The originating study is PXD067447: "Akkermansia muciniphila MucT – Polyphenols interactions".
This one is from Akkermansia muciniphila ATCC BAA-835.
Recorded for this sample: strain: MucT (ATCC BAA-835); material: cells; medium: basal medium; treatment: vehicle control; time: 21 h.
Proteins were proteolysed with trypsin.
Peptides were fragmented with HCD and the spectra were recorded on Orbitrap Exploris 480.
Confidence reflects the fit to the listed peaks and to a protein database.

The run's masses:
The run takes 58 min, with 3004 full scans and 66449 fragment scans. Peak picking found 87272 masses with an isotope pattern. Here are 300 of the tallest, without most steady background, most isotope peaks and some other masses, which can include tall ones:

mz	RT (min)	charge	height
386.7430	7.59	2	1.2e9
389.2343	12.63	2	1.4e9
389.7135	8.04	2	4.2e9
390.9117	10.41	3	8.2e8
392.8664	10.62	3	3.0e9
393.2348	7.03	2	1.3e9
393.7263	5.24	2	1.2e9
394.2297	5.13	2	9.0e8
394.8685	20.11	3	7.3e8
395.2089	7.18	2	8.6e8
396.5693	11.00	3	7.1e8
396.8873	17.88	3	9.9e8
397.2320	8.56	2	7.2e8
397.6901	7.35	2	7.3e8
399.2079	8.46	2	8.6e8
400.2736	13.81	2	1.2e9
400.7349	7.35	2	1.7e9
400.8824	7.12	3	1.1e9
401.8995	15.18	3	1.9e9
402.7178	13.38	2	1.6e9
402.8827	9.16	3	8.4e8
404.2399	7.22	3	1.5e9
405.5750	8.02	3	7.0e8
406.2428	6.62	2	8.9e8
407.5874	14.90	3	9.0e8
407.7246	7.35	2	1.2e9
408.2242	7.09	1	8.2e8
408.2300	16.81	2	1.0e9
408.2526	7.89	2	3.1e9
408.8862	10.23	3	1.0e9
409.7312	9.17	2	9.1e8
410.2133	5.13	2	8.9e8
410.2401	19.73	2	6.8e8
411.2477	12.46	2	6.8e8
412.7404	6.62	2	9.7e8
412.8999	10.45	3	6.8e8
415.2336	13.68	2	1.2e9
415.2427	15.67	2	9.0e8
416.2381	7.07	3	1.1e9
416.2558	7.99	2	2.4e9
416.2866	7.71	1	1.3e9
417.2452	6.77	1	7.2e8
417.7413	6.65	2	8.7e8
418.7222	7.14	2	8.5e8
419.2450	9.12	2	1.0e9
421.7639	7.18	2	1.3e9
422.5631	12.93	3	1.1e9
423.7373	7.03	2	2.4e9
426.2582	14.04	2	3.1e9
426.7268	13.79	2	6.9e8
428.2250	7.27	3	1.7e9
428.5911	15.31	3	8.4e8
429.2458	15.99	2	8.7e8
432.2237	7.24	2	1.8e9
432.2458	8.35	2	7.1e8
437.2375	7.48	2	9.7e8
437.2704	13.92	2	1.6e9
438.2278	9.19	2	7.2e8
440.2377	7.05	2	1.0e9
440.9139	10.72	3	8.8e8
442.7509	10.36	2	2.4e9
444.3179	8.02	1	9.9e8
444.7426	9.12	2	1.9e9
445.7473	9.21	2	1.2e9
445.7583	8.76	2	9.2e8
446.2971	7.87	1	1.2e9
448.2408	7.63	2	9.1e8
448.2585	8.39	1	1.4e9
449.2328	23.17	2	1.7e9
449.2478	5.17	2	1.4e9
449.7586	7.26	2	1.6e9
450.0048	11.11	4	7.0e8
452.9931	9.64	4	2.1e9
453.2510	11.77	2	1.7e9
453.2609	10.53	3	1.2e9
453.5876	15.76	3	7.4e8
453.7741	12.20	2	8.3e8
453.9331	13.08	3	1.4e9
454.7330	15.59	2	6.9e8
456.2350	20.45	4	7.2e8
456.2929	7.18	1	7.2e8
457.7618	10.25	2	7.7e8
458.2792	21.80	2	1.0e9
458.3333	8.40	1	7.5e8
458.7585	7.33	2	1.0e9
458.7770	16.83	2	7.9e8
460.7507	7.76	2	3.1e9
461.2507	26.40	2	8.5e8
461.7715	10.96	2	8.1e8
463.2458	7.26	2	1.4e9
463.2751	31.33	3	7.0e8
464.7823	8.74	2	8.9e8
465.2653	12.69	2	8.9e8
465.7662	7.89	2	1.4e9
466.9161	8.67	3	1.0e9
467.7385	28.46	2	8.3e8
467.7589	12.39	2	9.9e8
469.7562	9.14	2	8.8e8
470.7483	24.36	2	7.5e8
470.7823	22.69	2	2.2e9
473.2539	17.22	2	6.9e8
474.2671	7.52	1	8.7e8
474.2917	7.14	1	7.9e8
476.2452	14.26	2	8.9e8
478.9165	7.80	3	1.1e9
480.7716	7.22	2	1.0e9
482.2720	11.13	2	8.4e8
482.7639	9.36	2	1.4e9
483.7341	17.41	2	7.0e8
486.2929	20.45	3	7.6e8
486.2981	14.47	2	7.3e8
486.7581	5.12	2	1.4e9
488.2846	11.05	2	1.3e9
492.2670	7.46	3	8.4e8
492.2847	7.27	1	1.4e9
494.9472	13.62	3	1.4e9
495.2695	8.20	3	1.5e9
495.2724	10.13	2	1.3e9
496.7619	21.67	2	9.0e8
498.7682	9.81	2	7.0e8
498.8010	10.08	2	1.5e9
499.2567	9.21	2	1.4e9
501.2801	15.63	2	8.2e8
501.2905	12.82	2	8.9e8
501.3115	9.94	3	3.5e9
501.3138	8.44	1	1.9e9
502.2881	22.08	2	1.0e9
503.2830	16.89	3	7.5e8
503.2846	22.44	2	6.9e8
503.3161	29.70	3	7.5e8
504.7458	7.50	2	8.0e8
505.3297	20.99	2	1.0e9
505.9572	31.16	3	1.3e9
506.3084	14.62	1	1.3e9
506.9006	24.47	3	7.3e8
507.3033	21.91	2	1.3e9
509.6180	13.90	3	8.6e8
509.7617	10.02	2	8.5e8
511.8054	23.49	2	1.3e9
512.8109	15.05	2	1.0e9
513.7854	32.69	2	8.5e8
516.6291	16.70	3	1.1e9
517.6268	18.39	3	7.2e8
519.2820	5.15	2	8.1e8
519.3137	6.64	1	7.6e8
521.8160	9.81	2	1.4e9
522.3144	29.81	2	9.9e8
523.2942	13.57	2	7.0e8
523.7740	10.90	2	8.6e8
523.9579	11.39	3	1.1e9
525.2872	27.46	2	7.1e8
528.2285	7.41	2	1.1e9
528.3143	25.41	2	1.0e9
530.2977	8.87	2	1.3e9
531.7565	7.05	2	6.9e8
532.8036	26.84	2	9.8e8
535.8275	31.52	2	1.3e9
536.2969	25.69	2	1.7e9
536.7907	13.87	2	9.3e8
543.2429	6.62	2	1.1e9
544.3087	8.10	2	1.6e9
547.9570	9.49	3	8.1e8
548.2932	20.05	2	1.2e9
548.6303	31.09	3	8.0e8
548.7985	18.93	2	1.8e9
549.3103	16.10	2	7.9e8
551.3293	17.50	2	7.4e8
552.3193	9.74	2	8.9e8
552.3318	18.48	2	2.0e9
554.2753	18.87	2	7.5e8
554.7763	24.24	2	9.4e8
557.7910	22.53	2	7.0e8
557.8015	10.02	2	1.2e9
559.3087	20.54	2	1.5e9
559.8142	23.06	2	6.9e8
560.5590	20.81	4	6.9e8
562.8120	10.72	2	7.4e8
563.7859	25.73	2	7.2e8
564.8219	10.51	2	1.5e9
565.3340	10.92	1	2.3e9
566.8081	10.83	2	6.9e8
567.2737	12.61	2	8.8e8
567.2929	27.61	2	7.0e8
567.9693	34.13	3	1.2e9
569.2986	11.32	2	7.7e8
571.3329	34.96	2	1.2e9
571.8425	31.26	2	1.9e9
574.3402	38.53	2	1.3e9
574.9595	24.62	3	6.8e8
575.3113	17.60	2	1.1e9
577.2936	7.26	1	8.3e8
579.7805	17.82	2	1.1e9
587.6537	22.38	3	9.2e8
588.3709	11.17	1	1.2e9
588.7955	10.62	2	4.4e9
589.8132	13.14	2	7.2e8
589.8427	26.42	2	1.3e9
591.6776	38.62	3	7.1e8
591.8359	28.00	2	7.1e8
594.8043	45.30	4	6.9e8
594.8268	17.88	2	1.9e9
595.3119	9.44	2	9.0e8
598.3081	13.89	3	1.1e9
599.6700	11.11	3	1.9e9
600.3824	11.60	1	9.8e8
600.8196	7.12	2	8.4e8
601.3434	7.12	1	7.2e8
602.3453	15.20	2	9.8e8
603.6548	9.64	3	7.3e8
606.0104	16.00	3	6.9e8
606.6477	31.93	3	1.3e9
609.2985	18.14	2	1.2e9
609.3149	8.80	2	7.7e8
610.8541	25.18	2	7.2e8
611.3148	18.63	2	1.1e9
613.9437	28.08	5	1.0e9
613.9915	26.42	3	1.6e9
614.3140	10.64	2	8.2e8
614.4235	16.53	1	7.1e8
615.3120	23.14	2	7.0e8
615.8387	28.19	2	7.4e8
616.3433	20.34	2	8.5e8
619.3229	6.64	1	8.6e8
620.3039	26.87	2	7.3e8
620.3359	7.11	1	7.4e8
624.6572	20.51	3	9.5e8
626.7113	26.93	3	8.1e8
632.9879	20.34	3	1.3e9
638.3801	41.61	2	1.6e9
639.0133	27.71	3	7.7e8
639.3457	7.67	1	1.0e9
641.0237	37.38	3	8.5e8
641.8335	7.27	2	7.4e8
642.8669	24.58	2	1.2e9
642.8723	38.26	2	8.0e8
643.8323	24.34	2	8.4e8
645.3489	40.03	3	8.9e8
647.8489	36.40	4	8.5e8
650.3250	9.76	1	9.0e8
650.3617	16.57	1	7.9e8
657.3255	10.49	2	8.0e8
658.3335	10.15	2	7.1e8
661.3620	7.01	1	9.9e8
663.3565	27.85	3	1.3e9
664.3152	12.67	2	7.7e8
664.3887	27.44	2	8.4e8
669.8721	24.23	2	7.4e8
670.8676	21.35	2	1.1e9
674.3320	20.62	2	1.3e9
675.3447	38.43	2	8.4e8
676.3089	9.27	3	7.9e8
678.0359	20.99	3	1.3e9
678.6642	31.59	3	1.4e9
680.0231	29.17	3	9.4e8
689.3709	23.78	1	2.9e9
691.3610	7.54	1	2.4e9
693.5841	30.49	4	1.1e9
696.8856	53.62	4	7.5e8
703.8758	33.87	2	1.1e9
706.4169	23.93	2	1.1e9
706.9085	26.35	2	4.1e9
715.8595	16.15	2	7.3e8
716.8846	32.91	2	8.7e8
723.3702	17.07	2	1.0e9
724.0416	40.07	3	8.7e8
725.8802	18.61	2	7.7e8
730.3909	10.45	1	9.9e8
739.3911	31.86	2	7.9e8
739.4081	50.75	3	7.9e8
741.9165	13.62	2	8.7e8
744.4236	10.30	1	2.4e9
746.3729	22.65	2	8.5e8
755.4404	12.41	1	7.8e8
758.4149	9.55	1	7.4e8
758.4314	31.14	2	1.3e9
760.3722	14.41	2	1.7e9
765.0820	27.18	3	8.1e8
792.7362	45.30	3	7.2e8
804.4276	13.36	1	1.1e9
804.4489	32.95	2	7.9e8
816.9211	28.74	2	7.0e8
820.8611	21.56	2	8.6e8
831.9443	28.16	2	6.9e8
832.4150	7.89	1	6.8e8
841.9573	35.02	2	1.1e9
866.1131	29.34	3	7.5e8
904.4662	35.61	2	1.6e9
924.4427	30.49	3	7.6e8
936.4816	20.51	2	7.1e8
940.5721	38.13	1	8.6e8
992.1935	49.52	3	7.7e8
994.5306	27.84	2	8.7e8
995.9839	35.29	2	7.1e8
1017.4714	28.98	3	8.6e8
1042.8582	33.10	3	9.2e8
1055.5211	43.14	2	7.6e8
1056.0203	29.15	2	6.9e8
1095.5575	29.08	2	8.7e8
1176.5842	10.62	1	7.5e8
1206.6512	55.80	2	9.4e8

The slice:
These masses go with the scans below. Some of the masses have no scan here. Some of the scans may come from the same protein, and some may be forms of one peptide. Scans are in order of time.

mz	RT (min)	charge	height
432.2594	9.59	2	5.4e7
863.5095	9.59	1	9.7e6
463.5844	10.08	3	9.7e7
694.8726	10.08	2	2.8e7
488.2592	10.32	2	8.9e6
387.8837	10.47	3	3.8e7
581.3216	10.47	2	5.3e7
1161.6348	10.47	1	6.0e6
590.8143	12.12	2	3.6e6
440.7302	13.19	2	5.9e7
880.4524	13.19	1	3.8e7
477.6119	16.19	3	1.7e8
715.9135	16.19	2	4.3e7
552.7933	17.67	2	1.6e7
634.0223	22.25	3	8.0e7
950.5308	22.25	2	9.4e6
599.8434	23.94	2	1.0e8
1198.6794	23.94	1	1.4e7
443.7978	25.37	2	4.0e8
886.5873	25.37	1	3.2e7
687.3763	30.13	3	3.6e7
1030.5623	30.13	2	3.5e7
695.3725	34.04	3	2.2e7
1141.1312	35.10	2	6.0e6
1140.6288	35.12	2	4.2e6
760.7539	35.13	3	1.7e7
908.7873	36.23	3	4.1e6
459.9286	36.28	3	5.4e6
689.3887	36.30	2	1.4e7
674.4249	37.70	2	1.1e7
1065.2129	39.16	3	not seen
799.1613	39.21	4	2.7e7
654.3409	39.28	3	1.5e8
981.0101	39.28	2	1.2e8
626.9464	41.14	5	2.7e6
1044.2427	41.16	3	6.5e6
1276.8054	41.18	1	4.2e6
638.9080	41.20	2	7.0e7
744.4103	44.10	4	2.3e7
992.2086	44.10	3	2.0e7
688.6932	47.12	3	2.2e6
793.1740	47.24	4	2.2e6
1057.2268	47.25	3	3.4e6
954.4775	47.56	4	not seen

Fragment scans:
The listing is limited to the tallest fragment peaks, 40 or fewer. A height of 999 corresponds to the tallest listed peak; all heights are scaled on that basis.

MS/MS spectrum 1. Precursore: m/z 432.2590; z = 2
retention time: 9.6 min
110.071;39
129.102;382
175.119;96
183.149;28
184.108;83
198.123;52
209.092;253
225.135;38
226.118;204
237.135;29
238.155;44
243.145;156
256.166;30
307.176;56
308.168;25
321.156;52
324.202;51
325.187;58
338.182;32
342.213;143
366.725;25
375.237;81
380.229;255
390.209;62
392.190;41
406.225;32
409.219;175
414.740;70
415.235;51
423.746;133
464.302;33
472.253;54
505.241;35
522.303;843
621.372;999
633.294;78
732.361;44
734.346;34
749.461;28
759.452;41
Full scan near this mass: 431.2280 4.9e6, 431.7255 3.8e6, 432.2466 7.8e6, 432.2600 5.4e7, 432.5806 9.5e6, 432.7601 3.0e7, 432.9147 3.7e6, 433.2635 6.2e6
Possible peptides: {"NKVIAYR": "99%"}
Fragment annotation: 621.37 = y5, 522.30 = y4, 226.12 = b2-NH3, 409.22 = y3, 243.15 = b2, 342.21 = b3, 423.75 = precursor-NH3++, 175.12 = y1, 375.24 = y6++, 325.19 = b3-NH3, 321.16 = y2-NH3, 324.20 = b3-H2O, 392.19 = y3-NH3, 225.14 = b2-H2O, 338.18 = y2, 749.46 = y6, 366.73 = y6-NH3++

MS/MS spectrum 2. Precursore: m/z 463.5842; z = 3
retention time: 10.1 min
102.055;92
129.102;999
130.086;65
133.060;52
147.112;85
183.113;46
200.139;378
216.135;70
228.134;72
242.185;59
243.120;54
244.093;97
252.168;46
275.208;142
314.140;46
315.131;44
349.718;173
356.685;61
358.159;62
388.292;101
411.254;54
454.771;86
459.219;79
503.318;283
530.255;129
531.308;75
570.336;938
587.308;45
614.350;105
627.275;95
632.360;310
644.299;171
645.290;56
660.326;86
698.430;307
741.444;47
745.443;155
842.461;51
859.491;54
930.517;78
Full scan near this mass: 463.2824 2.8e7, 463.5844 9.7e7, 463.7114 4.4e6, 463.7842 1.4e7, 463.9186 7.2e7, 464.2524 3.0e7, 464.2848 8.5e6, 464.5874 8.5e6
Possible peptides: {"SKDQANLEDIKK": "99%"}
Fragment annotation: 129.10 = y1-H2O, 632.36 = y5, 503.32 = y4, 644.30 = b6, 745.44 = y6, 275.21 = y2, 530.26 = b5, 614.35 = y5-H2O, 388.29 = y3, 627.28 = b6-NH3, 102.06 = imm E, 147.11 = y1, 459.22 = b4, 930.52 = y8, 216.14 = b2, 130.09 = y1-NH3, 358.16 = int(LED), 859.49 = y7, 842.46 = y7-NH3, 587.31 = y10++, 315.13 = int(DQA)

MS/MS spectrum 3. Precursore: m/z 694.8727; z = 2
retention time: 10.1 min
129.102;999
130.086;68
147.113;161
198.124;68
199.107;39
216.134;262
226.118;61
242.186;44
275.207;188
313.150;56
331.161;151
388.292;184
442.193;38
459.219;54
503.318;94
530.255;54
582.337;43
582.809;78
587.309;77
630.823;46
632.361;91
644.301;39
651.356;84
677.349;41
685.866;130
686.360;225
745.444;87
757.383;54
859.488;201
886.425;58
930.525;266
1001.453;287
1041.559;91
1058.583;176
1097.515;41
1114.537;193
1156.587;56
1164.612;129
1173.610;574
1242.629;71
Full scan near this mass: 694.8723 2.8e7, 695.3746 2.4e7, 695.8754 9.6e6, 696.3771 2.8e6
The same neutral mass as scan 2, at another charge and at about the same time. Recurring here: that scan's y2, y3, y4, y5, y6, y7, y8 and y10++.
Possible peptides: {"SKDQANLEDIKK": "99%"}
Fragment annotation: 129.10 = y1-H2O, 1173.61 = y10, 1001.45 = b9, 930.53 = y8, 216.13 = b2, 686.36 = precursor-NH3++, 859.49 = y7, 1114.54 = b10, 275.21 = y2, 388.29 = y3, 1058.58 = y9, 147.11 = y1, 331.16 = b3, 685.87 = precursor-H2O++, 503.32 = y4, 632.36 = y5, 1041.56 = y9-NH3, 745.44 = y6, 651.36 = y11++, 587.31 = y10++, 1242.63 = b11, 130.09 = y1-NH3, 198.12 = b2-H2O, 886.43 = b8, 1156.59 = y10-NH3, 313.15 = b3-H2O, 459.22 = b4, 530.26 = b5, 757.38 = b7, 242.19 = int(IK), 1097.52 = b10-NH3, 199.11 = b2-NH3, 644.30 = b6, 442.19 = b4-NH3

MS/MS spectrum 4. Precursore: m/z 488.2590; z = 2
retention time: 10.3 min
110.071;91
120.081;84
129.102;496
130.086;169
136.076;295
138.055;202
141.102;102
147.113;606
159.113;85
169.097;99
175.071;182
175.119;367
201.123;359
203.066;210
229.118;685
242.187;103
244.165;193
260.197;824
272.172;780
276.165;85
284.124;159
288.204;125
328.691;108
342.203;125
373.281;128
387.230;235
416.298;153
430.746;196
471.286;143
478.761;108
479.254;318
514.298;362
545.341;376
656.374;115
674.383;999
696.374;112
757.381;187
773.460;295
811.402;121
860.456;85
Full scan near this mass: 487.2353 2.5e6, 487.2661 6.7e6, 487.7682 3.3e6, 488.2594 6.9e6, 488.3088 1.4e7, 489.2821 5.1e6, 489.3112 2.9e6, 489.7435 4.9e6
Possible peptides: {"DSVEEKIR": "99%"}
Fragment annotation: 674.38 = y5, 545.34 = y4, 175.12 = y1, 479.25 = precursor-H2O++, 773.46 = y6, 387.23 = y6++, 203.07 = b2, 430.75 = y7++, 175.07 = a2, 284.12 = b3-H2O, 416.30 = y3, 288.20 = y2, 656.37 = y5-H2O, 328.69 = y5-H2O++

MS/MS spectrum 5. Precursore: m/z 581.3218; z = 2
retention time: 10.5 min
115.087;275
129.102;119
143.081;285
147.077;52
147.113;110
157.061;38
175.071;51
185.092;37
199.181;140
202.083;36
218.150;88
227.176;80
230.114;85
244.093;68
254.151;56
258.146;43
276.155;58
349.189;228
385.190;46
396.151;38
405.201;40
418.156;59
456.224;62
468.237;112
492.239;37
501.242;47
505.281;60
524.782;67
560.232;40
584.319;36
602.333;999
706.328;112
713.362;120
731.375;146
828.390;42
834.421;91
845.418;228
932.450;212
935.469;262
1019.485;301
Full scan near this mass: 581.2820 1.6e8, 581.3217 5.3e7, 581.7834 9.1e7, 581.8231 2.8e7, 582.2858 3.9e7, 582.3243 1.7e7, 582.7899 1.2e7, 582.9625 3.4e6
Possible peptides: {"LLTKDSVEEK": "99%"}
Fragment annotation: 935.47 = y8, 199.18 = a2, 129.10 = y1-H2O, 468.24 = y8++, 706.33 = y6, 147.11 = y1, 834.42 = y7, 227.18 = b2, 524.78 = y9++, 276.16 = y2, 258.15 = y2-H2O, 405.20 = y3
Looks chimeric with: AASSNEPGVMAK (2+, m/z 581.28): 143.08 = b2, 218.15 = y2, 230.11 = b3, 349.19 = y3, 505.28 = y5, 560.23 = b6, 602.33 = y6, 731.38 = y7, 845.42 = y8, 932.45 = y9, 1019.49 = y10

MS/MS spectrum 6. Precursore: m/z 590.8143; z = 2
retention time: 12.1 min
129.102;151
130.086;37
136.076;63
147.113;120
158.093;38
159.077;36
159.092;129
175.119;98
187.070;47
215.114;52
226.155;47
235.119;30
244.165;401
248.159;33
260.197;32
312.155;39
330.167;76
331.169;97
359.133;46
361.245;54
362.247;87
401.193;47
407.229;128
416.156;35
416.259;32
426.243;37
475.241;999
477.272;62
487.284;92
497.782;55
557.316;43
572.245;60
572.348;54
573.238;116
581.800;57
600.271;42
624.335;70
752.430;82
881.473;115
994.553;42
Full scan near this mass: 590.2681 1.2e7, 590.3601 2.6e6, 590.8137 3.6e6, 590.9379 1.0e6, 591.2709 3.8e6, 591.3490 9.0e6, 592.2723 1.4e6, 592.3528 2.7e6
Possible peptides: {"GEIEKFQTTK": "99%"}
Fragment annotation: 129.10 = y1-H2O, 147.11 = y1, 881.47 = y7, 752.43 = y6, 624.34 = y5, 477.27 = y4, 497.78 = y8++, 187.07 = b2, 994.55 = y8, 130.09 = y1-NH3, 159.08 = a2, 248.16 = y2

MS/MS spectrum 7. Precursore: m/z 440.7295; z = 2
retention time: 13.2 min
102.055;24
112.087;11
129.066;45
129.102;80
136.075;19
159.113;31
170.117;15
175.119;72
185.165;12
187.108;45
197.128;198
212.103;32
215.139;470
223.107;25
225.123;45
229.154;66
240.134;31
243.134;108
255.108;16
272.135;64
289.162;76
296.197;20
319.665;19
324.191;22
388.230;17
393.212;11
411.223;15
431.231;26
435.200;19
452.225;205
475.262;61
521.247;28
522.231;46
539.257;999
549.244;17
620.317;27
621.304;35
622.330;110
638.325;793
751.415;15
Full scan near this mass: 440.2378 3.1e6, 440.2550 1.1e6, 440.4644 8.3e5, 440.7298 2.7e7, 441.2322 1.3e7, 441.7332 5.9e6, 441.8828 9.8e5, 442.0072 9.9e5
Possible peptides: {"EIVSYNR": "99%"}
Fragment annotation: 539.26 = y4, 638.33 = y5, 215.14 = a2, 452.23 = y3, 243.13 = b2, 289.16 = y2, 175.12 = y1, 272.14 = y2-NH3, 522.23 = y4-NH3, 187.11 = int(VS), 225.12 = b2-H2O, 621.30 = y5-NH3, 159.11 = int(VS-CO), 521.25 = y4-H2O, 620.32 = y5-H2O, 102.06 = a1, 324.19 = b3-H2O, 136.08 = imm Y, 319.67 = y5++, 435.20 = y3-NH3, 751.42 = y6, 411.22 = b4-H2O, 112.09 = imm R-NH3

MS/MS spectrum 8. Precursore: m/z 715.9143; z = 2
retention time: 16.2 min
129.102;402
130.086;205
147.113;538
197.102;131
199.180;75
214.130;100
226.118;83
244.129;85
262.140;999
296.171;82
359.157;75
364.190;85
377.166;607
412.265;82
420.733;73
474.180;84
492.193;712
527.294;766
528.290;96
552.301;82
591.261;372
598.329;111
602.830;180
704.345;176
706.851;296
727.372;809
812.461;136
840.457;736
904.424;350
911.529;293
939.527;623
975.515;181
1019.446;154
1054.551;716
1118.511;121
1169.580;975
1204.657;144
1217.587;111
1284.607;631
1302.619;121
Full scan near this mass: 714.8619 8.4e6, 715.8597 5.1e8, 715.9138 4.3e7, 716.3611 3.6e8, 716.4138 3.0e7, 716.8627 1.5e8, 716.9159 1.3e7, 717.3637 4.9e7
Compared with scan 5, this peptide measures about 269.18 Da heavier. Shifted by that mass, divided by the ion's charge: scan 5's y6 to 975.52 (y8 here), y8 to 1204.66 (y10 here), y8++ to 602.83 (y10++ here).
Possible peptides: {"LLTKDSVEEKIR": "90%"}
Fragment annotation: 975.52 = y8, 602.83 = y10++, 1204.66 = y10, 552.30 = y9++, 199.18 = a2
Looks chimeric with: GRVVDAEIVDDDK (2+, m/z 715.86): 147.11 = y1, 214.13 = b2, 262.14 = y2, 377.17 = y3, 412.27 = b4, 492.19 = y4, 527.29 = b5, 591.26 = y5, 598.33 = b6, 704.35 = y6, 727.37 = b7, 840.46 = b8, 904.42 = y8, 939.53 = b9, 1019.45 = y9, 1054.55 = b10, 1169.58 = b11, 1217.59 = y11, 1284.61 = b12

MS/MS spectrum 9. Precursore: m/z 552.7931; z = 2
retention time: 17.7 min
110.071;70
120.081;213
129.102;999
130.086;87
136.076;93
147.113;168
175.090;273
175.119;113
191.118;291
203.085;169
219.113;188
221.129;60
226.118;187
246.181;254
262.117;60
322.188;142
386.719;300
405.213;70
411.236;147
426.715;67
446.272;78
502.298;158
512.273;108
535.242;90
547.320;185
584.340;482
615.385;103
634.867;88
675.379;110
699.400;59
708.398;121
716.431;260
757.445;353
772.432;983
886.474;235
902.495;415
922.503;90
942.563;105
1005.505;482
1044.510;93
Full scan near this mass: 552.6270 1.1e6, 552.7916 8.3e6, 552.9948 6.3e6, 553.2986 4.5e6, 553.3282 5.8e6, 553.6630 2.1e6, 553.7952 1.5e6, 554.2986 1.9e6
Possible peptides: {"VCGETLNQIK": "90%"}
Fragment annotation: 129.10 = y1-H2O, 1005.51 = y9, 902.50 = y8, 175.09 = a2, 716.43 = y6, 203.09 = b2, 147.11 = y1, 502.30 = y4, 615.39 = y5, 130.09 = y1-NH3, 699.40 = y6-NH3

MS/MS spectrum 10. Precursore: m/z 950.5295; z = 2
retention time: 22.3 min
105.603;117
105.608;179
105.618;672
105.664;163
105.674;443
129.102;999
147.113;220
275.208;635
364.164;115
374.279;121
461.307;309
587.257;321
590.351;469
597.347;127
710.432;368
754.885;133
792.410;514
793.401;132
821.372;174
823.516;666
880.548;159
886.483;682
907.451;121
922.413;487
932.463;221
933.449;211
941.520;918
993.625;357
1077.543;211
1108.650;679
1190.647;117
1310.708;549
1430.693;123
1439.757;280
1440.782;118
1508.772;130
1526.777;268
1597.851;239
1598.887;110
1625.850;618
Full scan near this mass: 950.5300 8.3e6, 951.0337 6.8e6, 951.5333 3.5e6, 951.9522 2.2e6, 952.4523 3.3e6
Possible peptides: {"RIQQALLGLDSDESVKK": "99%"}
Fragment annotation: 129.10 = y1-H2O, 941.52 = precursor-H2O++, 1108.65 = b10, 823.52 = b7, 275.21 = y2, 1625.85 = b15, 1310.71 = b12, 792.41 = y7, 590.35 = y5, 710.43 = b6, 993.63 = b9, 461.31 = y4, 1439.76 = b13, 1526.78 = b14, 1597.85 = a15, 147.11 = y1, 1077.54 = y10, 880.55 = b8, 754.89 = b14-H2O++, 1508.77 = b14-H2O, 597.35 = b5, 374.28 = y3

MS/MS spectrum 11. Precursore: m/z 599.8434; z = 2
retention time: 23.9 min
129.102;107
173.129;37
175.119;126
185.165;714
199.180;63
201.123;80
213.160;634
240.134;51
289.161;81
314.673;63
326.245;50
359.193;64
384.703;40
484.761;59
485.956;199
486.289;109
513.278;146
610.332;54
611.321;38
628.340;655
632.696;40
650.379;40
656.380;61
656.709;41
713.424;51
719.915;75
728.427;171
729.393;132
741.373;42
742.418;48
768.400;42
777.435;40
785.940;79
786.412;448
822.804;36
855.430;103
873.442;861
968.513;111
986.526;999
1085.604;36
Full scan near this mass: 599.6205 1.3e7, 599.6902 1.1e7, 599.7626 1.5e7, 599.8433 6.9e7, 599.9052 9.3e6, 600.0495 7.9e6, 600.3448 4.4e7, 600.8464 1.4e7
Possible peptides: {"LVLSGTPIENR": "99%"}
Fragment annotation: 986.53 = y9, 873.44 = y8, 185.17 = a2, 628.34 = y5, 213.16 = b2, 786.41 = y7, 513.28 = y4-H2O, 729.39 = y6, 175.12 = y1, 968.51 = y9-H2O, 855.43 = y8-H2O, 289.16 = y2, 201.12 = int(LS), 359.19 = int(LSGT), 314.67 = y5++, 484.76 = y9-H2O++, 610.33 = y5-H2O, 326.25 = b3, 768.40 = y7-H2O, 384.70 = y7-H2O++, 173.13 = int(LS-CO), 1085.60 = y10

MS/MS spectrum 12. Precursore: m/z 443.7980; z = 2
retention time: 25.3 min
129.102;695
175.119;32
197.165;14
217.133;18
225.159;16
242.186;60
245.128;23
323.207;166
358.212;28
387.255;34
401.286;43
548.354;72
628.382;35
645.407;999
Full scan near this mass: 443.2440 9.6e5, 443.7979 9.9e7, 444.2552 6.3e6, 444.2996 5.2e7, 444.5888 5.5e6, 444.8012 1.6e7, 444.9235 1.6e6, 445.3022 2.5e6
Possible peptides: {"LKPFLLR": "99%"}
Fragment annotation: 645.41 = y5, 323.21 = y5++, 548.35 = y4, 242.19 = b2, 401.29 = y3, 628.38 = y5-NH3, 387.26 = y6++, 175.12 = y1, 358.21 = int(PFL), 245.13 = int(PF), 217.13 = int(PF-CO), 225.16 = b2-NH3

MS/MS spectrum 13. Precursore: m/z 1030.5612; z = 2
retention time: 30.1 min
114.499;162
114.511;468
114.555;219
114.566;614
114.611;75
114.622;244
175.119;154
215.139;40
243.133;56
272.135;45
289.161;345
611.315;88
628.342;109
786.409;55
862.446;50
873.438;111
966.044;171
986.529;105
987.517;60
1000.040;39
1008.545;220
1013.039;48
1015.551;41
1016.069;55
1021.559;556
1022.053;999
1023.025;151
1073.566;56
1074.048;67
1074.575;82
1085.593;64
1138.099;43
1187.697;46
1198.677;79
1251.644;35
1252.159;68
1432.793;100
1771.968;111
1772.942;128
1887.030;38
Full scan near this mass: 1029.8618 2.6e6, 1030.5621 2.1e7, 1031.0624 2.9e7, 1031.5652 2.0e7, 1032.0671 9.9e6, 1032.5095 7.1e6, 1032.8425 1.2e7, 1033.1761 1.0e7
Against scan 11, the neutral mass is about 861.44 Da heavier. Shared peaks include scan 11's y1, y2, y5, y7, y8, y9 and y10. Shifted by that mass: that scan's b2 to 1074.58 (b9 here), b3 to 1187.70 (b10 here).
Possible peptides: {"EIVSYNRLVLSGTPIENR": "99%"}
Fragment annotation: 1022.05 = precursor-NH3++, 1021.56 = precursor-H2O++, 289.16 = y2, 966.04 = y17++, 175.12 = y1, 1771.97 = b16, 873.44 = y8, 628.34 = y5, 986.53 = y9, 1432.79 = b13, 611.32 = y5-NH3, 1074.58 = b9, 1198.68 = y11, 1085.59 = y10, 243.13 = b2, 786.41 = y7, 862.45 = b7, 1187.70 = b10, 272.14 = y2-NH3, 215.14 = a2

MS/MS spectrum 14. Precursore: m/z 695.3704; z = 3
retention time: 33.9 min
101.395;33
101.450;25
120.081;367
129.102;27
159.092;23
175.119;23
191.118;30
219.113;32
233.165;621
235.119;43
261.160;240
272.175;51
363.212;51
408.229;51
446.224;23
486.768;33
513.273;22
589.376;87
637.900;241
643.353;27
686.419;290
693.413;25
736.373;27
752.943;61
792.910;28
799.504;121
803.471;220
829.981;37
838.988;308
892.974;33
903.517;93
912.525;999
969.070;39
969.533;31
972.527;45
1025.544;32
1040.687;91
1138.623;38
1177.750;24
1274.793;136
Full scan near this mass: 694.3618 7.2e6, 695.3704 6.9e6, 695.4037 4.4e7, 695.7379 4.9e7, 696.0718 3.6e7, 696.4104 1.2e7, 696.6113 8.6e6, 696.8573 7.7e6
Possible peptides: {"WLTVILDEGQQIKNPDSK": "60%"}
Fragment annotation: 272.18 = a2, 892.97 = y16++, 792.91 = y14++, 736.37 = y13++, 129.10 = y1-H2O, 446.22 = y4, 159.09 = imm W

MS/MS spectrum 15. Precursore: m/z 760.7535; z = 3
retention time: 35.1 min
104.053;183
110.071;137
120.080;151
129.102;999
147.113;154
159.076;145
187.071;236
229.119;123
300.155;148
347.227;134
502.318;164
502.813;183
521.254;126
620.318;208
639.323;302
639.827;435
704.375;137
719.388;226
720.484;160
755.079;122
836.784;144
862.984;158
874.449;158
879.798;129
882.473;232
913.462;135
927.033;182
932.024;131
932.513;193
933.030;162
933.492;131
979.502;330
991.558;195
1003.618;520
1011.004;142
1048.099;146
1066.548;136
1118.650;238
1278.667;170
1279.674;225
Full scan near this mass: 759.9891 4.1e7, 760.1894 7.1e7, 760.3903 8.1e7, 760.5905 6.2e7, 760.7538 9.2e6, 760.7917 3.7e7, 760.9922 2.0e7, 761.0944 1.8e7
Possible peptides: {"GEIEKFQTTKDPSVFLLSLK": "90%"}
Fragment annotation: 129.10 = y1-H2O, 1003.62 = y9, 639.83 = b11++ 13C, 639.32 = b11++, 1118.65 = y10, 187.07 = b2, 502.32 = y9++, 147.11 = y1, 120.08 = imm F, 300.16 = b3, 159.08 = a2, 347.23 = y3, 755.08 = precursor-NH3+++

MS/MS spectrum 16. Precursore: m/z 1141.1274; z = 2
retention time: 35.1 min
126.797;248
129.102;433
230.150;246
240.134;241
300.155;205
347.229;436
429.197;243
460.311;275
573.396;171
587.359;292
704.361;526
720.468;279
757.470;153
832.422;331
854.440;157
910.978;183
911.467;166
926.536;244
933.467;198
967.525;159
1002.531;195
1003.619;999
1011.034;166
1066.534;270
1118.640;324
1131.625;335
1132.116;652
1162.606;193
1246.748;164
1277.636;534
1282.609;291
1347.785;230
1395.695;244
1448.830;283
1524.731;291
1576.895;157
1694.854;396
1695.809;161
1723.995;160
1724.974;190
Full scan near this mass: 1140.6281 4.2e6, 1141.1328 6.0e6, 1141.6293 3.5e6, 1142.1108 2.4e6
Possible peptides: {"GEIEKFQTTKDPSVFLLSLK isolated at M+1": "99%"}
Fragment annotation: 1003.62 = y9, 1132.12 = precursor-NH3++, 1277.64 = b11, 704.36 = b6, 347.23 = y3, 129.10 = y1-H2O, 1131.63 = precursor-H2O++, 832.42 = b7, 1118.64 = y10, 1448.83 = y13, 720.47 = y6, 460.31 = y4, 230.15 = int(TK), 926.54 = y16++, 429.20 = b4, 1347.79 = y12, 300.16 = b3, 933.47 = b8, 1002.53 = b18-NH3++, 1162.61 = b10, 910.98 = b16++, 573.40 = y5, 1011.03 = b18++, 1246.75 = y11, 967.53 = b17++, 1576.90 = y14, 854.44 = b15++

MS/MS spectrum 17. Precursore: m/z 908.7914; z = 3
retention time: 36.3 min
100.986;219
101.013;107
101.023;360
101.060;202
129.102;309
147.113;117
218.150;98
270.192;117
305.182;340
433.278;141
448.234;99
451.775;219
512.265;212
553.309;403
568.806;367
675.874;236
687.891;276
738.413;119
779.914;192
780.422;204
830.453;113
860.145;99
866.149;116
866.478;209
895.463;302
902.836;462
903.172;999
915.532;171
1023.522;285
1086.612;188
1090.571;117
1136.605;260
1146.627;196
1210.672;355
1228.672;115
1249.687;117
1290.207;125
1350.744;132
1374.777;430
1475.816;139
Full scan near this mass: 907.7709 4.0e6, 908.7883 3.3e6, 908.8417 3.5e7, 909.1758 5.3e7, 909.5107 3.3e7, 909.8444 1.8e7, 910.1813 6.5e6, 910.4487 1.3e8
Possible peptides: {"DLPPRTEEEVYAKMEGIQSQLYK": "60%"}
Fragment annotation: 129.10 = y1-H2O, 780.42 = y13++ 13C, 779.91 = y13++, 147.11 = y1
Looks chimeric with: RIPADQVDQLLTPIFDREAIKSAK (3+, m/z 908.84): 218.15 = y2, 270.19 = b2, 305.18 = y3, 433.28 = y4, 553.31 = b5, 895.46 = b8, 1023.52 = b9, 1136.61 = b10, 1249.69 = b11, 1350.74 = b12, 1374.78 = y12, 1475.82 = y13

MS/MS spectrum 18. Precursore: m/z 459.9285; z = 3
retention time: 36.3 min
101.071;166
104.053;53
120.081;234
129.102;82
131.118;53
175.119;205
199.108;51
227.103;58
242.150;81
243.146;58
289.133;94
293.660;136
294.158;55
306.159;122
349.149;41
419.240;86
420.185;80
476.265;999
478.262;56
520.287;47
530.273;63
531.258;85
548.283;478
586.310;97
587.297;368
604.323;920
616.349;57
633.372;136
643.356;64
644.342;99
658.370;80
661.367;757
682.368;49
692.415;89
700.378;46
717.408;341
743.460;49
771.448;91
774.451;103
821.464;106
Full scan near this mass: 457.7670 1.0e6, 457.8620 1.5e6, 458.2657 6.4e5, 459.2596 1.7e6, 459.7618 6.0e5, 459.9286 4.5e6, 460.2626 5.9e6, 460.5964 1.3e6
Possible peptides: {"KNSFAILQGLMR": "99%"}
Fragment annotation: 476.27 = y4, 604.32 = y5, 661.37 = b6, 548.28 = b5, 587.30 = y5-NH3, 717.41 = y6, 120.08 = imm F, 175.12 = y1, 101.07 = imm Q, 633.37 = a6, 306.16 = y2, 774.45 = b7, 644.34 = b6-NH3, 289.13 = y2-NH3, 419.24 = y3, 531.26 = b5-NH3, 242.15 = int(LQ), 420.19 = int(NSFA), 643.36 = b6-H2O, 530.27 = b5-H2O, 243.15 = b2, 104.05 = imm M, 520.29 = a5, 700.38 = y6-NH3, 349.15 = int(NSF)

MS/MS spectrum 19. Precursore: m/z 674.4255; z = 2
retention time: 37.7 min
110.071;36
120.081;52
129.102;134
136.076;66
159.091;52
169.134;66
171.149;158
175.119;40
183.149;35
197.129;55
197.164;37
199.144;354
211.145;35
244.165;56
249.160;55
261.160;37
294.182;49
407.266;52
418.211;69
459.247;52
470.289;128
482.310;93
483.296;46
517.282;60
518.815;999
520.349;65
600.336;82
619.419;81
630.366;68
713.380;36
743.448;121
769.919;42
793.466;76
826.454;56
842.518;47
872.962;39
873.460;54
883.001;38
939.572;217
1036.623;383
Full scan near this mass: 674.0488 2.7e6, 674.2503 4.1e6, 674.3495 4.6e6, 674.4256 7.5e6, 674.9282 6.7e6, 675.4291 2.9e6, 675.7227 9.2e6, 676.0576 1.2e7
Possible peptides: {"VVIPPVLIVC(+71.04)PK": "90%"}
Fragment annotation: 518.82 = y9++, 1036.62 = y9, 199.14 = b2, 939.57 = y8, 171.15 = a2, 129.10 = y1-H2O, 470.29 = y8++, 743.45 = y6, 619.42 = int(PPVLIV), 418.21 = y3, 630.37 = y5, 169.13 = int(PV-CO), 520.35 = int(PPVLI), 517.28 = y4, 244.17 = y2, 197.13 = int(PV), 407.27 = int(VIPP), 294.18 = int(PPV), 842.52 = y7, 183.15 = int(IP-CO), 211.15 = int(IP)

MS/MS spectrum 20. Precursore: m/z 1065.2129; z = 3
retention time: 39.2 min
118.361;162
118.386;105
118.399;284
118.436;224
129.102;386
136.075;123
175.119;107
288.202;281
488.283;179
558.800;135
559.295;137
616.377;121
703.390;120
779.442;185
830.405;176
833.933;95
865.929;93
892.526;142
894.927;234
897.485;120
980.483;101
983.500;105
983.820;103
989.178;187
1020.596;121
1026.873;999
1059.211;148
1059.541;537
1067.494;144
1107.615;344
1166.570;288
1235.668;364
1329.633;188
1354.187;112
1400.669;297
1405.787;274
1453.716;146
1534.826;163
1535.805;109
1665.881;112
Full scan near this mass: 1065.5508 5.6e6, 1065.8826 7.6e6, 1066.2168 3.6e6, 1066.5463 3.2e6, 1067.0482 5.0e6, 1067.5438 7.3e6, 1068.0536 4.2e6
Possible peptides: {"DLPPRTEEEVYAKMEGIQSQLYKAELR": "99%"}
Fragment annotation: 1026.87 = y26+++, 1059.54 = precursor-NH3+++, 1235.67 = y10, 1107.62 = y9, 1400.67 = b12, 1166.57 = b10, 288.20 = y2, 1405.79 = y12, 894.93 = b15++, 1329.63 = b11, 989.18 = y25+++, 779.44 = y6, 488.28 = y4, 830.41 = b14++, 1534.83 = y13, 1059.21 = precursor-H2O+++, 1453.72 = b25++, 1067.49 = b9, 892.53 = y7, 136.08 = imm Y, 616.38 = y5, 703.39 = y12++, 897.49 = y15++, 175.12 = y1

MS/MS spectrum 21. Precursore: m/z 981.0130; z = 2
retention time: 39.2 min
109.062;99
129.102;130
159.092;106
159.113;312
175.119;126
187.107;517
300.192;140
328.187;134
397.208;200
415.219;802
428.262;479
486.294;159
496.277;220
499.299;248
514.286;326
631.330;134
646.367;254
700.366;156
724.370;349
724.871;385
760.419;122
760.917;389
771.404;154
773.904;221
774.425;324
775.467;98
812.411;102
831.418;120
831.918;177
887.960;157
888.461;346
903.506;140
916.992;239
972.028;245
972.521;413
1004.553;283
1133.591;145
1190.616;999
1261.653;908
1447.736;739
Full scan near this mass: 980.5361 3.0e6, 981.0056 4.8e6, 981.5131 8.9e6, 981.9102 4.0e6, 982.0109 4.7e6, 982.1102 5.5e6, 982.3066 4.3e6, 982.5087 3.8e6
Possible peptides: {"SVLDVWAGETEKFAPGVR": "99%"}
Fragment annotation: 1190.62 = y11, 1261.65 = y12, 415.22 = b4, 1447.74 = y13, 187.11 = b2, 428.26 = y4, 724.87 = y13++ 13C, 724.37 = y13++, 514.29 = b5, 159.11 = a2, 1004.55 = y9, 646.37 = y6, 499.30 = y5, 773.90 = y14++, 496.28 = b5-H2O, 397.21 = b4-H2O, 831.92 = y15++ 13C, 486.29 = a5, 887.96 = y16++, 700.37 = b6, 771.40 = b7, 1133.59 = y10, 903.51 = y8, 300.19 = b3, 631.33 = y12++, 328.19 = int(VLD), 175.12 = y1, 831.42 = y15++, 159.09 = imm W

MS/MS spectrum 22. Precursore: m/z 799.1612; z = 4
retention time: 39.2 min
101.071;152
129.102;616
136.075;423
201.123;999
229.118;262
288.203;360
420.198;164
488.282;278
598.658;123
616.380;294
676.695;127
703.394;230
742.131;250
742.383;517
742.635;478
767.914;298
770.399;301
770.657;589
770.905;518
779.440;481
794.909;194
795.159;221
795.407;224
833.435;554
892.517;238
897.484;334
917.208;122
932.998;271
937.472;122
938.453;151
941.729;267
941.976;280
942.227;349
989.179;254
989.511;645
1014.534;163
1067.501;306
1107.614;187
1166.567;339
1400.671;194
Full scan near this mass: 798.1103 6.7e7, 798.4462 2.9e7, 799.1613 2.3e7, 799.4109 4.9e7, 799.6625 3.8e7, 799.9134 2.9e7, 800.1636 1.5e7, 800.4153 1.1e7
Same neutral mass as scan 20, in a different charge state and at about the same time. Shared peaks include scan 20's y4, y5, y6, y7, y9, y12++, y15++ and y25+++.
Possible peptides: {"DLPPRTEEEVYAKMEGIQSQLYKAELR": "99%"}
Fragment annotation: 201.12 = a2, 989.51 = y25+++ 13C, 770.66 = y26++++ 13C, 833.44 = y14++, 770.91 = y26++++ 13C2, 742.38 = y25++++ 13C, 779.44 = y6, 742.64 = y25++++ 13C2, 136.08 = imm Y, 288.20 = y2, 1166.57 = b10, 897.48 = y15++, 1067.50 = b9, 770.40 = y26++++, 767.91 = y13++, 616.38 = y5, 488.28 = y4, 933.00 = y16++, 229.12 = b2, 989.18 = y25+++, 742.13 = y25++++, 892.52 = y7, 703.39 = y12++, 795.41 = precursor-NH3++++ 13C2, 795.16 = precursor-NH3++++ 13C, 794.91 = precursor-NH3++++, 1400.67 = b12, 1107.61 = y9, 1014.53 = y17++, 101.07 = imm Q, 938.45 = b8, 676.70 = y17+++, 598.66 = y15+++

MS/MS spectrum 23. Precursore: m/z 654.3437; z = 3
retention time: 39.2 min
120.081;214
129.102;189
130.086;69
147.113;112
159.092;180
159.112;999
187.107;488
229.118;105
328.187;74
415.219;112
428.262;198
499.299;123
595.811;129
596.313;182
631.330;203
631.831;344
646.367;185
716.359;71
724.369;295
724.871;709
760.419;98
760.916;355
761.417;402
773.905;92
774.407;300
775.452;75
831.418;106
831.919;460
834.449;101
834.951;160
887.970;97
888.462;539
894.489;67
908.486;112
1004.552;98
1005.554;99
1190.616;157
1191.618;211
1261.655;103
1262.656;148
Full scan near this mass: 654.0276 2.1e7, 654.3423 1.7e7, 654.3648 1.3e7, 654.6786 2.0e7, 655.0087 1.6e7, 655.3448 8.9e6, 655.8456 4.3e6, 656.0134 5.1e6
Same neutral mass as scan 21, at another charge and at about the same time. Recurring here: scan 21's y6, y9, y11, y12, y12++, y13++, y14++ and y15++.
Possible peptides: {"SVLDVWAGETEKFAPGVR": "99%"}
Fragment annotation: 159.11 = a2, 187.11 = b2, 724.37 = y13++, 120.08 = imm F, 1191.62 = y11 13C, 631.33 = y12++, 428.26 = y4, 646.37 = y6, 596.31 = y11++ 13C, 159.09 = imm W, 1190.62 = y11, 1262.66 = y12 13C, 595.81 = y11++, 499.30 = y5, 415.22 = b4, 831.42 = y15++, 229.12 = int(LD), 1261.66 = y12, 1005.55 = y9 13C, 1004.55 = y9, 773.91 = y14++, 328.19 = int(VLD)

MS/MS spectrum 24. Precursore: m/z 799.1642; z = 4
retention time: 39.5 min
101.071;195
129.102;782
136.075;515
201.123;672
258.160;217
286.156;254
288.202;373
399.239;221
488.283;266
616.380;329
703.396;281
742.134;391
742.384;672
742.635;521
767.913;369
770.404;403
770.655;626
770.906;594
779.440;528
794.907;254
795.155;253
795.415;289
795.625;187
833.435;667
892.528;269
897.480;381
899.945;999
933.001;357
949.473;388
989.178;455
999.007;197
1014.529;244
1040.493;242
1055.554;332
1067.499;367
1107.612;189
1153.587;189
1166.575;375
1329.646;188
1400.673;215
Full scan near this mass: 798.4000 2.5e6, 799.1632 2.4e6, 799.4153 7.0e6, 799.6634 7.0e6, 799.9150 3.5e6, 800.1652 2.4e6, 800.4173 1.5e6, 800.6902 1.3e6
Same neutral mass as scan 20, at another charge and at about the same time. Shared peaks include scan 20's y4, y5, y6, y7, y9, y12++, y15++ and y25+++.
Possible peptides: {"DLPPRTEEEVYAKMEGIQSQLYKAELR": "99%"}
Fragment annotation: 742.38 = y25++++ 13C, 201.12 = a2, 833.44 = y14++, 770.66 = y26++++ 13C, 770.91 = y26++++ 13C2, 779.44 = y6, 742.64 = y25++++ 13C2, 136.08 = imm Y, 989.18 = y25+++, 770.40 = y26++++, 742.13 = y25++++, 897.48 = y15++, 1166.58 = b10, 288.20 = y2, 767.91 = y13++, 1067.50 = b9, 933.00 = y16++, 1055.55 = y18-NH3++, 616.38 = y5, 703.40 = y12++, 892.53 = y7, 488.28 = y4, 794.91 = precursor-NH3++++, 795.16 = precursor-NH3++++ 13C, 1014.53 = y17++, 399.24 = y3-H2O, 1400.67 = b12, 101.07 = imm Q, 1107.61 = y9, 1329.65 = b11

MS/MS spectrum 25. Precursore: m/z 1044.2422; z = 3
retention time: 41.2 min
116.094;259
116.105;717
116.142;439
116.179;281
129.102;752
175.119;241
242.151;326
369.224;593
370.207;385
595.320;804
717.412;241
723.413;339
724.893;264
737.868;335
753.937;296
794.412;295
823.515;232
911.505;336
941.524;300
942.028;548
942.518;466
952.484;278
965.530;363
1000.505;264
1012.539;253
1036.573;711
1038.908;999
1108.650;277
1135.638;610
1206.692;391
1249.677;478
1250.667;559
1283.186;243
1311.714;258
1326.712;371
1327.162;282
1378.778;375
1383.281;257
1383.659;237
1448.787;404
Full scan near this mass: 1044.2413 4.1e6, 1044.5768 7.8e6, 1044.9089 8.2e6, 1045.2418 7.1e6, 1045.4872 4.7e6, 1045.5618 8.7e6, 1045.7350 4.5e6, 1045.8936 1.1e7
Possible peptides: {"RIQQALLGLDSDESVKKNSFAILQGLMR": "60%"}
Fragment annotation: 1135.64 = y10, 942.03 = b17++ 13C, 1249.68 = y11, 941.52 = b17++, 1108.65 = b10, 175.12 = y1, 717.41 = y6, 823.52 = b7

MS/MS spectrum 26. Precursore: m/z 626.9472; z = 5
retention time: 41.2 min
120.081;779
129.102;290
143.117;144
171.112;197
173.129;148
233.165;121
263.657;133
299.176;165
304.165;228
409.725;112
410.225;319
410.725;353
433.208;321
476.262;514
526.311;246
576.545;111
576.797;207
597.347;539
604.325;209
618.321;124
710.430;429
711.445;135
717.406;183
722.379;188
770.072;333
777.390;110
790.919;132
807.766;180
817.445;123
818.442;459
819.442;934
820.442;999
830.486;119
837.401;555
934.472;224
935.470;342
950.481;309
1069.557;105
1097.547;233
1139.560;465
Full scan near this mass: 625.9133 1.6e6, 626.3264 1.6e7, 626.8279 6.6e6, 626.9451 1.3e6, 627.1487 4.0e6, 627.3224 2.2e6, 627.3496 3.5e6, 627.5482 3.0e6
Relative to scan 18, the neutral mass is about 1752.94 Da heavier. The peaks in common include that scan's y4, y5 and y6.
Possible peptides: {"RIQQALLGLDSDESVKKNSFAILQGLMR": "90%"}
Fragment annotation: 120.08 = imm F, 597.35 = b5, 476.26 = y4, 710.43 = b6, 770.07 = y21+++, 526.31 = b4, 604.33 = y5, 717.41 = y6, 807.77 = y22+++, 299.18 = b5++, 263.66 = b4++, 830.49 = y7, 1069.56 = y19++
Looks chimeric with: GVFLDFADEIK (2+, m/z 627.33): 304.17 = b3, 837.40 = y7, 950.48 = y8, 1097.55 = y9

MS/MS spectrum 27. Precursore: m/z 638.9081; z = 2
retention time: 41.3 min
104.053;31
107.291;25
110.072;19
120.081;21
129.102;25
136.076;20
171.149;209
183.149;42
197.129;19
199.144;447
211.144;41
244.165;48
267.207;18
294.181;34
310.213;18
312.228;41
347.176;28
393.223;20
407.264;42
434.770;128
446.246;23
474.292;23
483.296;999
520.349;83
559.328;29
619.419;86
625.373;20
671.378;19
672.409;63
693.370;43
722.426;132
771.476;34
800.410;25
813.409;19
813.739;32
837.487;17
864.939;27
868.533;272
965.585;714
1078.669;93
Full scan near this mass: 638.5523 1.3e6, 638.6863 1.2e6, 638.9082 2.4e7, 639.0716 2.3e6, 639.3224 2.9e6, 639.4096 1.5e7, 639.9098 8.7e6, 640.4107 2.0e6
Against scan 19, this peptide measures about 71.03 Da lighter. Recurring here: that scan's b2 and y2. Moved by the same mass: that scan's y3 to 347.18, y4 to 446.25, y5 to 559.33, y6 to 672.41, y7 to 771.48.
Possible peptides: {"VVIPPVLIVCPK": "99%"}
Fragment annotation: 483.30 = y9++, 965.59 = y9, 199.14 = b2, 868.53 = y8, 171.15 = a2, 434.77 = y8++, 1078.67 = y10, 619.42 = int(PPVLIV), 520.35 = int(PPVLI), 672.41 = y6, 244.17 = y2, 407.26 = int(VIPP), 183.15 = int(IP-CO), 211.14 = int(IP), 312.23 = b3, 771.48 = y7, 294.18 = int(PPV), 559.33 = y5, 347.18 = y3, 129.10 = y1-H2O, 446.25 = y4, 625.37 = int(PVLIVC), 197.13 = int(PV), 310.21 = int(VIP)

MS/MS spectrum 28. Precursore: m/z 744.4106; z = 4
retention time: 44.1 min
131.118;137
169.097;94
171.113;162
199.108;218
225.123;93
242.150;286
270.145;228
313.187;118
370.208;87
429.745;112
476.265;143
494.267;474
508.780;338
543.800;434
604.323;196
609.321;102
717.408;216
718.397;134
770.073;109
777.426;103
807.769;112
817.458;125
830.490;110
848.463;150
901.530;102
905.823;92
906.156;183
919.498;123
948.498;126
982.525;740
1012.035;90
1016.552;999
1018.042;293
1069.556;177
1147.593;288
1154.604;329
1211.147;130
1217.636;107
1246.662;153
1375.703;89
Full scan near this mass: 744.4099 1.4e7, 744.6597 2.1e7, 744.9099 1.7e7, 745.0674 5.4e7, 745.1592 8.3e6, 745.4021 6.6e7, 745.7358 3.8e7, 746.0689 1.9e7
Compared with scan 26, this peptide measures about 156.09 Da lighter. Recurring here: that scan's y4, y5, y6, y7, y19++, y21+++ and y22+++.
Possible peptides: {"IQQALLGLDSDESVKKNSFAILQGLMR": "90%"}
Fragment annotation: 1154.60 = b11, 242.15 = b2, 717.41 = y6, 604.32 = y5, 1069.56 = y19++, 476.27 = y4, 1211.15 = y22++, 313.19 = int(QAL), 807.77 = y22+++, 830.49 = y7, 770.07 = y21+++, 901.53 = y8, 225.12 = b2-NH3, 1012.04 = y18++, 370.21 = b3
Looks chimeric with: TPAPVAALHEVMPAAFNELVR (3+, m/z 745.07): 199.11 = b2, 270.15 = b3, 777.43 = y6, 848.46 = y7, 919.50 = y8, 1016.55 = y9, 1147.59 = y10, 1217.64 = b12, 1246.66 = y11, 1375.70 = y12

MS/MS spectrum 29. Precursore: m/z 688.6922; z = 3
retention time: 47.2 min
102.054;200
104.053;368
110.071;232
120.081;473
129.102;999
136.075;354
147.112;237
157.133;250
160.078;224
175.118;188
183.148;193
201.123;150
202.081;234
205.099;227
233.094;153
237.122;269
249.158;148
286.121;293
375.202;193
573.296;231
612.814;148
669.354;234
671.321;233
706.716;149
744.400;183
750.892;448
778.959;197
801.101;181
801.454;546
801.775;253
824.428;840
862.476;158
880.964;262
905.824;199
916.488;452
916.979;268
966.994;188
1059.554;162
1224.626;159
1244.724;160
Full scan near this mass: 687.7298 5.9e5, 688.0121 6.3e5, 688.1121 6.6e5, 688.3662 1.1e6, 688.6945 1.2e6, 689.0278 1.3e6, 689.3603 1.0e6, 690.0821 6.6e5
Possible peptides: {"MTALFYLLDQLREEGHK": "99%"}
Fragment annotation: 129.10 = y1-H2O, 824.43 = y13++, 120.08 = imm F, 916.49 = y15++, 750.89 = y12++, 104.05 = imm M, 136.08 = imm Y, 286.12 = b3-H2O, 880.96 = y14++, 147.11 = y1, 669.35 = y11++, 110.07 = imm H, 205.10 = a2, 102.05 = imm E, 966.99 = y16++, 1224.63 = y10, 233.09 = b2, 612.81 = y10++

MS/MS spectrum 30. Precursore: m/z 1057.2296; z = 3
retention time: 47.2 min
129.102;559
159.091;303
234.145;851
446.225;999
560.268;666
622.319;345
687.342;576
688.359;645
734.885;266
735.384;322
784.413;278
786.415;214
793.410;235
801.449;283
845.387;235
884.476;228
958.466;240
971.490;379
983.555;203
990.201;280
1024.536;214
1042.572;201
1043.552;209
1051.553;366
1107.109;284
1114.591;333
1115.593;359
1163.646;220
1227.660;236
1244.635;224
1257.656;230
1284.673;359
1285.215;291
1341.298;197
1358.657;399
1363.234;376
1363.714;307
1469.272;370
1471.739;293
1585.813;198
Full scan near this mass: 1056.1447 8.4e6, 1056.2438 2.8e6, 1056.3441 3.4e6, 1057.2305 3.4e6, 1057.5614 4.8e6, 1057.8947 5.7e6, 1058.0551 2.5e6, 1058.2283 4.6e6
Possible peptides: {"VCGETLNQIKWLTVILDEGQQIKNPDSK": "90%"}
Fragment annotation: 446.23 = y4, 234.15 = y2, 560.27 = y5, 688.36 = y6, 129.10 = y1-H2O, 1358.66 = y12, 1051.55 = precursor-NH3+++, 1115.59 = y10 13C, 622.32 = y11++, 1114.59 = y10, 735.38 = b13-NH3++, 159.09 = imm W, 1471.74 = y13, 801.45 = y7, 784.41 = y7-NH3, 734.89 = b13-H2O++, 958.47 = b9, 845.39 = b8

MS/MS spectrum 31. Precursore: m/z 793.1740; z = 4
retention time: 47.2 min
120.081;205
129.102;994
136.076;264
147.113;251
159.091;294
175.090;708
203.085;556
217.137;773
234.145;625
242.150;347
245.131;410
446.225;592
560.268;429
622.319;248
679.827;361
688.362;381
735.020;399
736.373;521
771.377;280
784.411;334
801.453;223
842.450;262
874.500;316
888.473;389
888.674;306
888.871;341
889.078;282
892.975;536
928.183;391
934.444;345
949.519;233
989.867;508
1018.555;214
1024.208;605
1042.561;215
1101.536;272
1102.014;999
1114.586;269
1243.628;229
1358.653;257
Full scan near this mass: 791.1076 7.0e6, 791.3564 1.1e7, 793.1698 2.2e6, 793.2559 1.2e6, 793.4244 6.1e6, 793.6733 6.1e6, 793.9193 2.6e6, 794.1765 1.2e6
Same neutral mass as scan 30, in a different charge state and at about the same time. The peaks in common include that scan's y2, y4, y5, y6, y7, y10, y11++ and y12.
Possible peptides: {"VCGETLNQIKWLTVILDEGQQIKNPDSK": "99%"}
Fragment annotation: 129.10 = y1-H2O, 175.09 = y3++, 234.15 = y2, 1024.21 = y27+++, 446.23 = y4, 203.09 = b2, 892.98 = y16++, 736.37 = y13++, 989.87 = y26+++, 560.27 = y5, 688.36 = y6, 679.83 = y12++, 242.15 = int(QI), 159.09 = imm W, 1114.59 = y10, 842.45 = y15++, 1358.65 = y12, 147.11 = y1, 622.32 = y11++, 949.52 = y17++, 1243.63 = y11, 801.45 = y7, 1042.56 = y18++

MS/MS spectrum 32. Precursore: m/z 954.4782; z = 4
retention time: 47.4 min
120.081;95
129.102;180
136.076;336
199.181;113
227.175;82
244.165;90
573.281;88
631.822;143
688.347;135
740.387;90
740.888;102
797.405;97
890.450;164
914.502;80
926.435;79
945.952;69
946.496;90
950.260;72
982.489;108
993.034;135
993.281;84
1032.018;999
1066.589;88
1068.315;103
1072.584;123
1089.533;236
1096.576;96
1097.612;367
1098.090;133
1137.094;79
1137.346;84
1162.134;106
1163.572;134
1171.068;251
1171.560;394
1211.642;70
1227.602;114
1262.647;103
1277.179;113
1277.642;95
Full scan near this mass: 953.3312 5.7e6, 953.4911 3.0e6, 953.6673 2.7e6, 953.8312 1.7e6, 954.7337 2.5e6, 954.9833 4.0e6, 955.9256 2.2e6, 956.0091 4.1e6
Possible peptides: {"AGGAGLNLTSASYVVLYDPWWNPAVESQAIDRTHR": "90%"}
Fragment annotation: 1032.02 = y17++, 1171.56 = y19++ 13C, 136.08 = imm Y, 1171.07 = y19++, 1089.53 = y18++, 890.45 = y15++, 688.35 = y17+++, 1163.57 = b13, 1227.60 = y20++, 982.49 = b12-H2O, 1262.65 = b14, 740.89 = y13++ 13C, 797.41 = y14++, 740.39 = y13++

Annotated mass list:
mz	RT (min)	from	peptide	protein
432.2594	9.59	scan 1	NKVIAYR	Non-specific serine/threonine protein kinase (B2UMN1)
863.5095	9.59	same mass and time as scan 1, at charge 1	NKVIAYR	Non-specific serine/threonine protein kinase (B2UMN1)
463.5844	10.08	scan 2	SKDQANLEDIKK	Non-specific serine/threonine protein kinase (B2UMN1)
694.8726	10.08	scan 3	SKDQANLEDIKK	Non-specific serine/threonine protein kinase (B2UMN1)
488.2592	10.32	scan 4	DSVEEKIR	Non-specific serine/threonine protein kinase (B2UMN1)
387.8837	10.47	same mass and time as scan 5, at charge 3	LLTKDSVEEK	Non-specific serine/threonine protein kinase (B2UMN1)
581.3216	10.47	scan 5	LLTKDSVEEK	Non-specific serine/threonine protein kinase (B2UMN1)
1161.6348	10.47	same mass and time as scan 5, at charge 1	LLTKDSVEEK	Non-specific serine/threonine protein kinase (B2UMN1)
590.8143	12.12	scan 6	GEIEKFQTTK	Non-specific serine/threonine protein kinase (B2UMN1)
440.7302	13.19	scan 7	EIVSYNR	Non-specific serine/threonine protein kinase (B2UMN1)
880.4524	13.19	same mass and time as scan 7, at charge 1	EIVSYNR	Non-specific serine/threonine protein kinase (B2UMN1)
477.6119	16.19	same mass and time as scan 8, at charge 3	LLTKDSVEEKIR	Non-specific serine/threonine protein kinase (B2UMN1)
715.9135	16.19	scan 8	LLTKDSVEEKIR	Non-specific serine/threonine protein kinase (B2UMN1)
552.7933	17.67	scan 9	VCGETLNQIK	Non-specific serine/threonine protein kinase (B2UMN1)
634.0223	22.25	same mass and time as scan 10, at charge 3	RIQQALLGLDSDESVKK	Non-specific serine/threonine protein kinase (B2UMN1)
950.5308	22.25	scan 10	RIQQALLGLDSDESVKK	Non-specific serine/threonine protein kinase (B2UMN1)
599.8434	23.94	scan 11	LVLSGTPIENR	Non-specific serine/threonine protein kinase (B2UMN1)
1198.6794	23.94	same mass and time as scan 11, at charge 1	LVLSGTPIENR	Non-specific serine/threonine protein kinase (B2UMN1)
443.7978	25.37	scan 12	LKPFLLR	Non-specific serine/threonine protein kinase (B2UMN1)
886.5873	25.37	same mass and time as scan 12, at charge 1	LKPFLLR	Non-specific serine/threonine protein kinase (B2UMN1)
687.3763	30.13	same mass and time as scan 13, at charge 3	EIVSYNRLVLSGTPIENR	Non-specific serine/threonine protein kinase (B2UMN1)
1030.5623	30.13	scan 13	EIVSYNRLVLSGTPIENR	Non-specific serine/threonine protein kinase (B2UMN1)
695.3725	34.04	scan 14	WLTVILDEGQQIKNPDSK (uncertain)	Non-specific serine/threonine protein kinase (B2UMN1), if the peptide is right
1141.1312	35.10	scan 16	GEIEKFQTTKDPSVFLLSLK isolated at M+1	Non-specific serine/threonine protein kinase (B2UMN1)
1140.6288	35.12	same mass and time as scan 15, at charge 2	GEIEKFQTTKDPSVFLLSLK	Non-specific serine/threonine protein kinase (B2UMN1)
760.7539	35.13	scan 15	GEIEKFQTTKDPSVFLLSLK	Non-specific serine/threonine protein kinase (B2UMN1)
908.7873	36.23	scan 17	DLPPRTEEEVYAKMEGIQSQLYK (uncertain)	Non-specific serine/threonine protein kinase (B2UMN1), if the peptide is right
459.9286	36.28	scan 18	KNSFAILQGLMR	Non-specific serine/threonine protein kinase (B2UMN1)
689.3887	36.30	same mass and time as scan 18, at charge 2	KNSFAILQGLMR	Non-specific serine/threonine protein kinase (B2UMN1)
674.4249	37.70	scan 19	VVIPPVLIVC(+71.04)PK	Non-specific serine/threonine protein kinase (B2UMN1)
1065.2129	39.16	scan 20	DLPPRTEEEVYAKMEGIQSQLYKAELR	Non-specific serine/threonine protein kinase (B2UMN1)
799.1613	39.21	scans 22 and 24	DLPPRTEEEVYAKMEGIQSQLYKAELR	Non-specific serine/threonine protein kinase (B2UMN1)
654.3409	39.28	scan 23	SVLDVWAGETEKFAPGVR	Non-specific serine/threonine protein kinase (B2UMN1)
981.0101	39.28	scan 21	SVLDVWAGETEKFAPGVR	Non-specific serine/threonine protein kinase (B2UMN1)
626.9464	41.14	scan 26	RIQQALLGLDSDESVKKNSFAILQGLMR	Non-specific serine/threonine protein kinase (B2UMN1)
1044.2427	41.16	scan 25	RIQQALLGLDSDESVKKNSFAILQGLMR (uncertain)	Non-specific serine/threonine protein kinase (B2UMN1), if the peptide is right
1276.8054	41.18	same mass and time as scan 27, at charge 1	VVIPPVLIVCPK	Non-specific serine/threonine protein kinase (B2UMN1)
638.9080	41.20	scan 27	VVIPPVLIVCPK	Non-specific serine/threonine protein kinase (B2UMN1)
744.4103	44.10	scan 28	IQQALLGLDSDESVKKNSFAILQGLMR	Non-specific serine/threonine protein kinase (B2UMN1)
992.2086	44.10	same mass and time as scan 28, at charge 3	IQQALLGLDSDESVKKNSFAILQGLMR	Non-specific serine/threonine protein kinase (B2UMN1)
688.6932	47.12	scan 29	MTALFYLLDQLREEGHK	Non-specific serine/threonine protein kinase (B2UMN1)
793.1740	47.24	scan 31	VCGETLNQIKWLTVILDEGQQIKNPDSK	Non-specific serine/threonine protein kinase (B2UMN1)
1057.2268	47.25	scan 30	VCGETLNQIKWLTVILDEGQQIKNPDSK	Non-specific serine/threonine protein kinase (B2UMN1)
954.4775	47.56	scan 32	AGGAGLNLTSASYVVLYDPWWNPAVESQAIDRTHR	Non-specific serine/threonine protein kinase (B2UMN1)

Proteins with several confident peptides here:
- Scans 1, 2, 3, 4, 5, 6, 7, 8, 9, 10, 11, 12, 13, 15, 16, 18, 19, 20, 21, 22, 23, 24, 26, 27, 28, 29, 30, 31 and 32: 22 peptides of Non-specific serine/threonine protein kinase (Amuc_1769, B2UMN1). These scans cover residues 756-785, 791-802, 816-843, 850-867, 909-915, 924-978, 1001-1017, 1054-1108 and 1113-1131 of its 1171 residues. Scans 14, 17 and 25 may belong here too.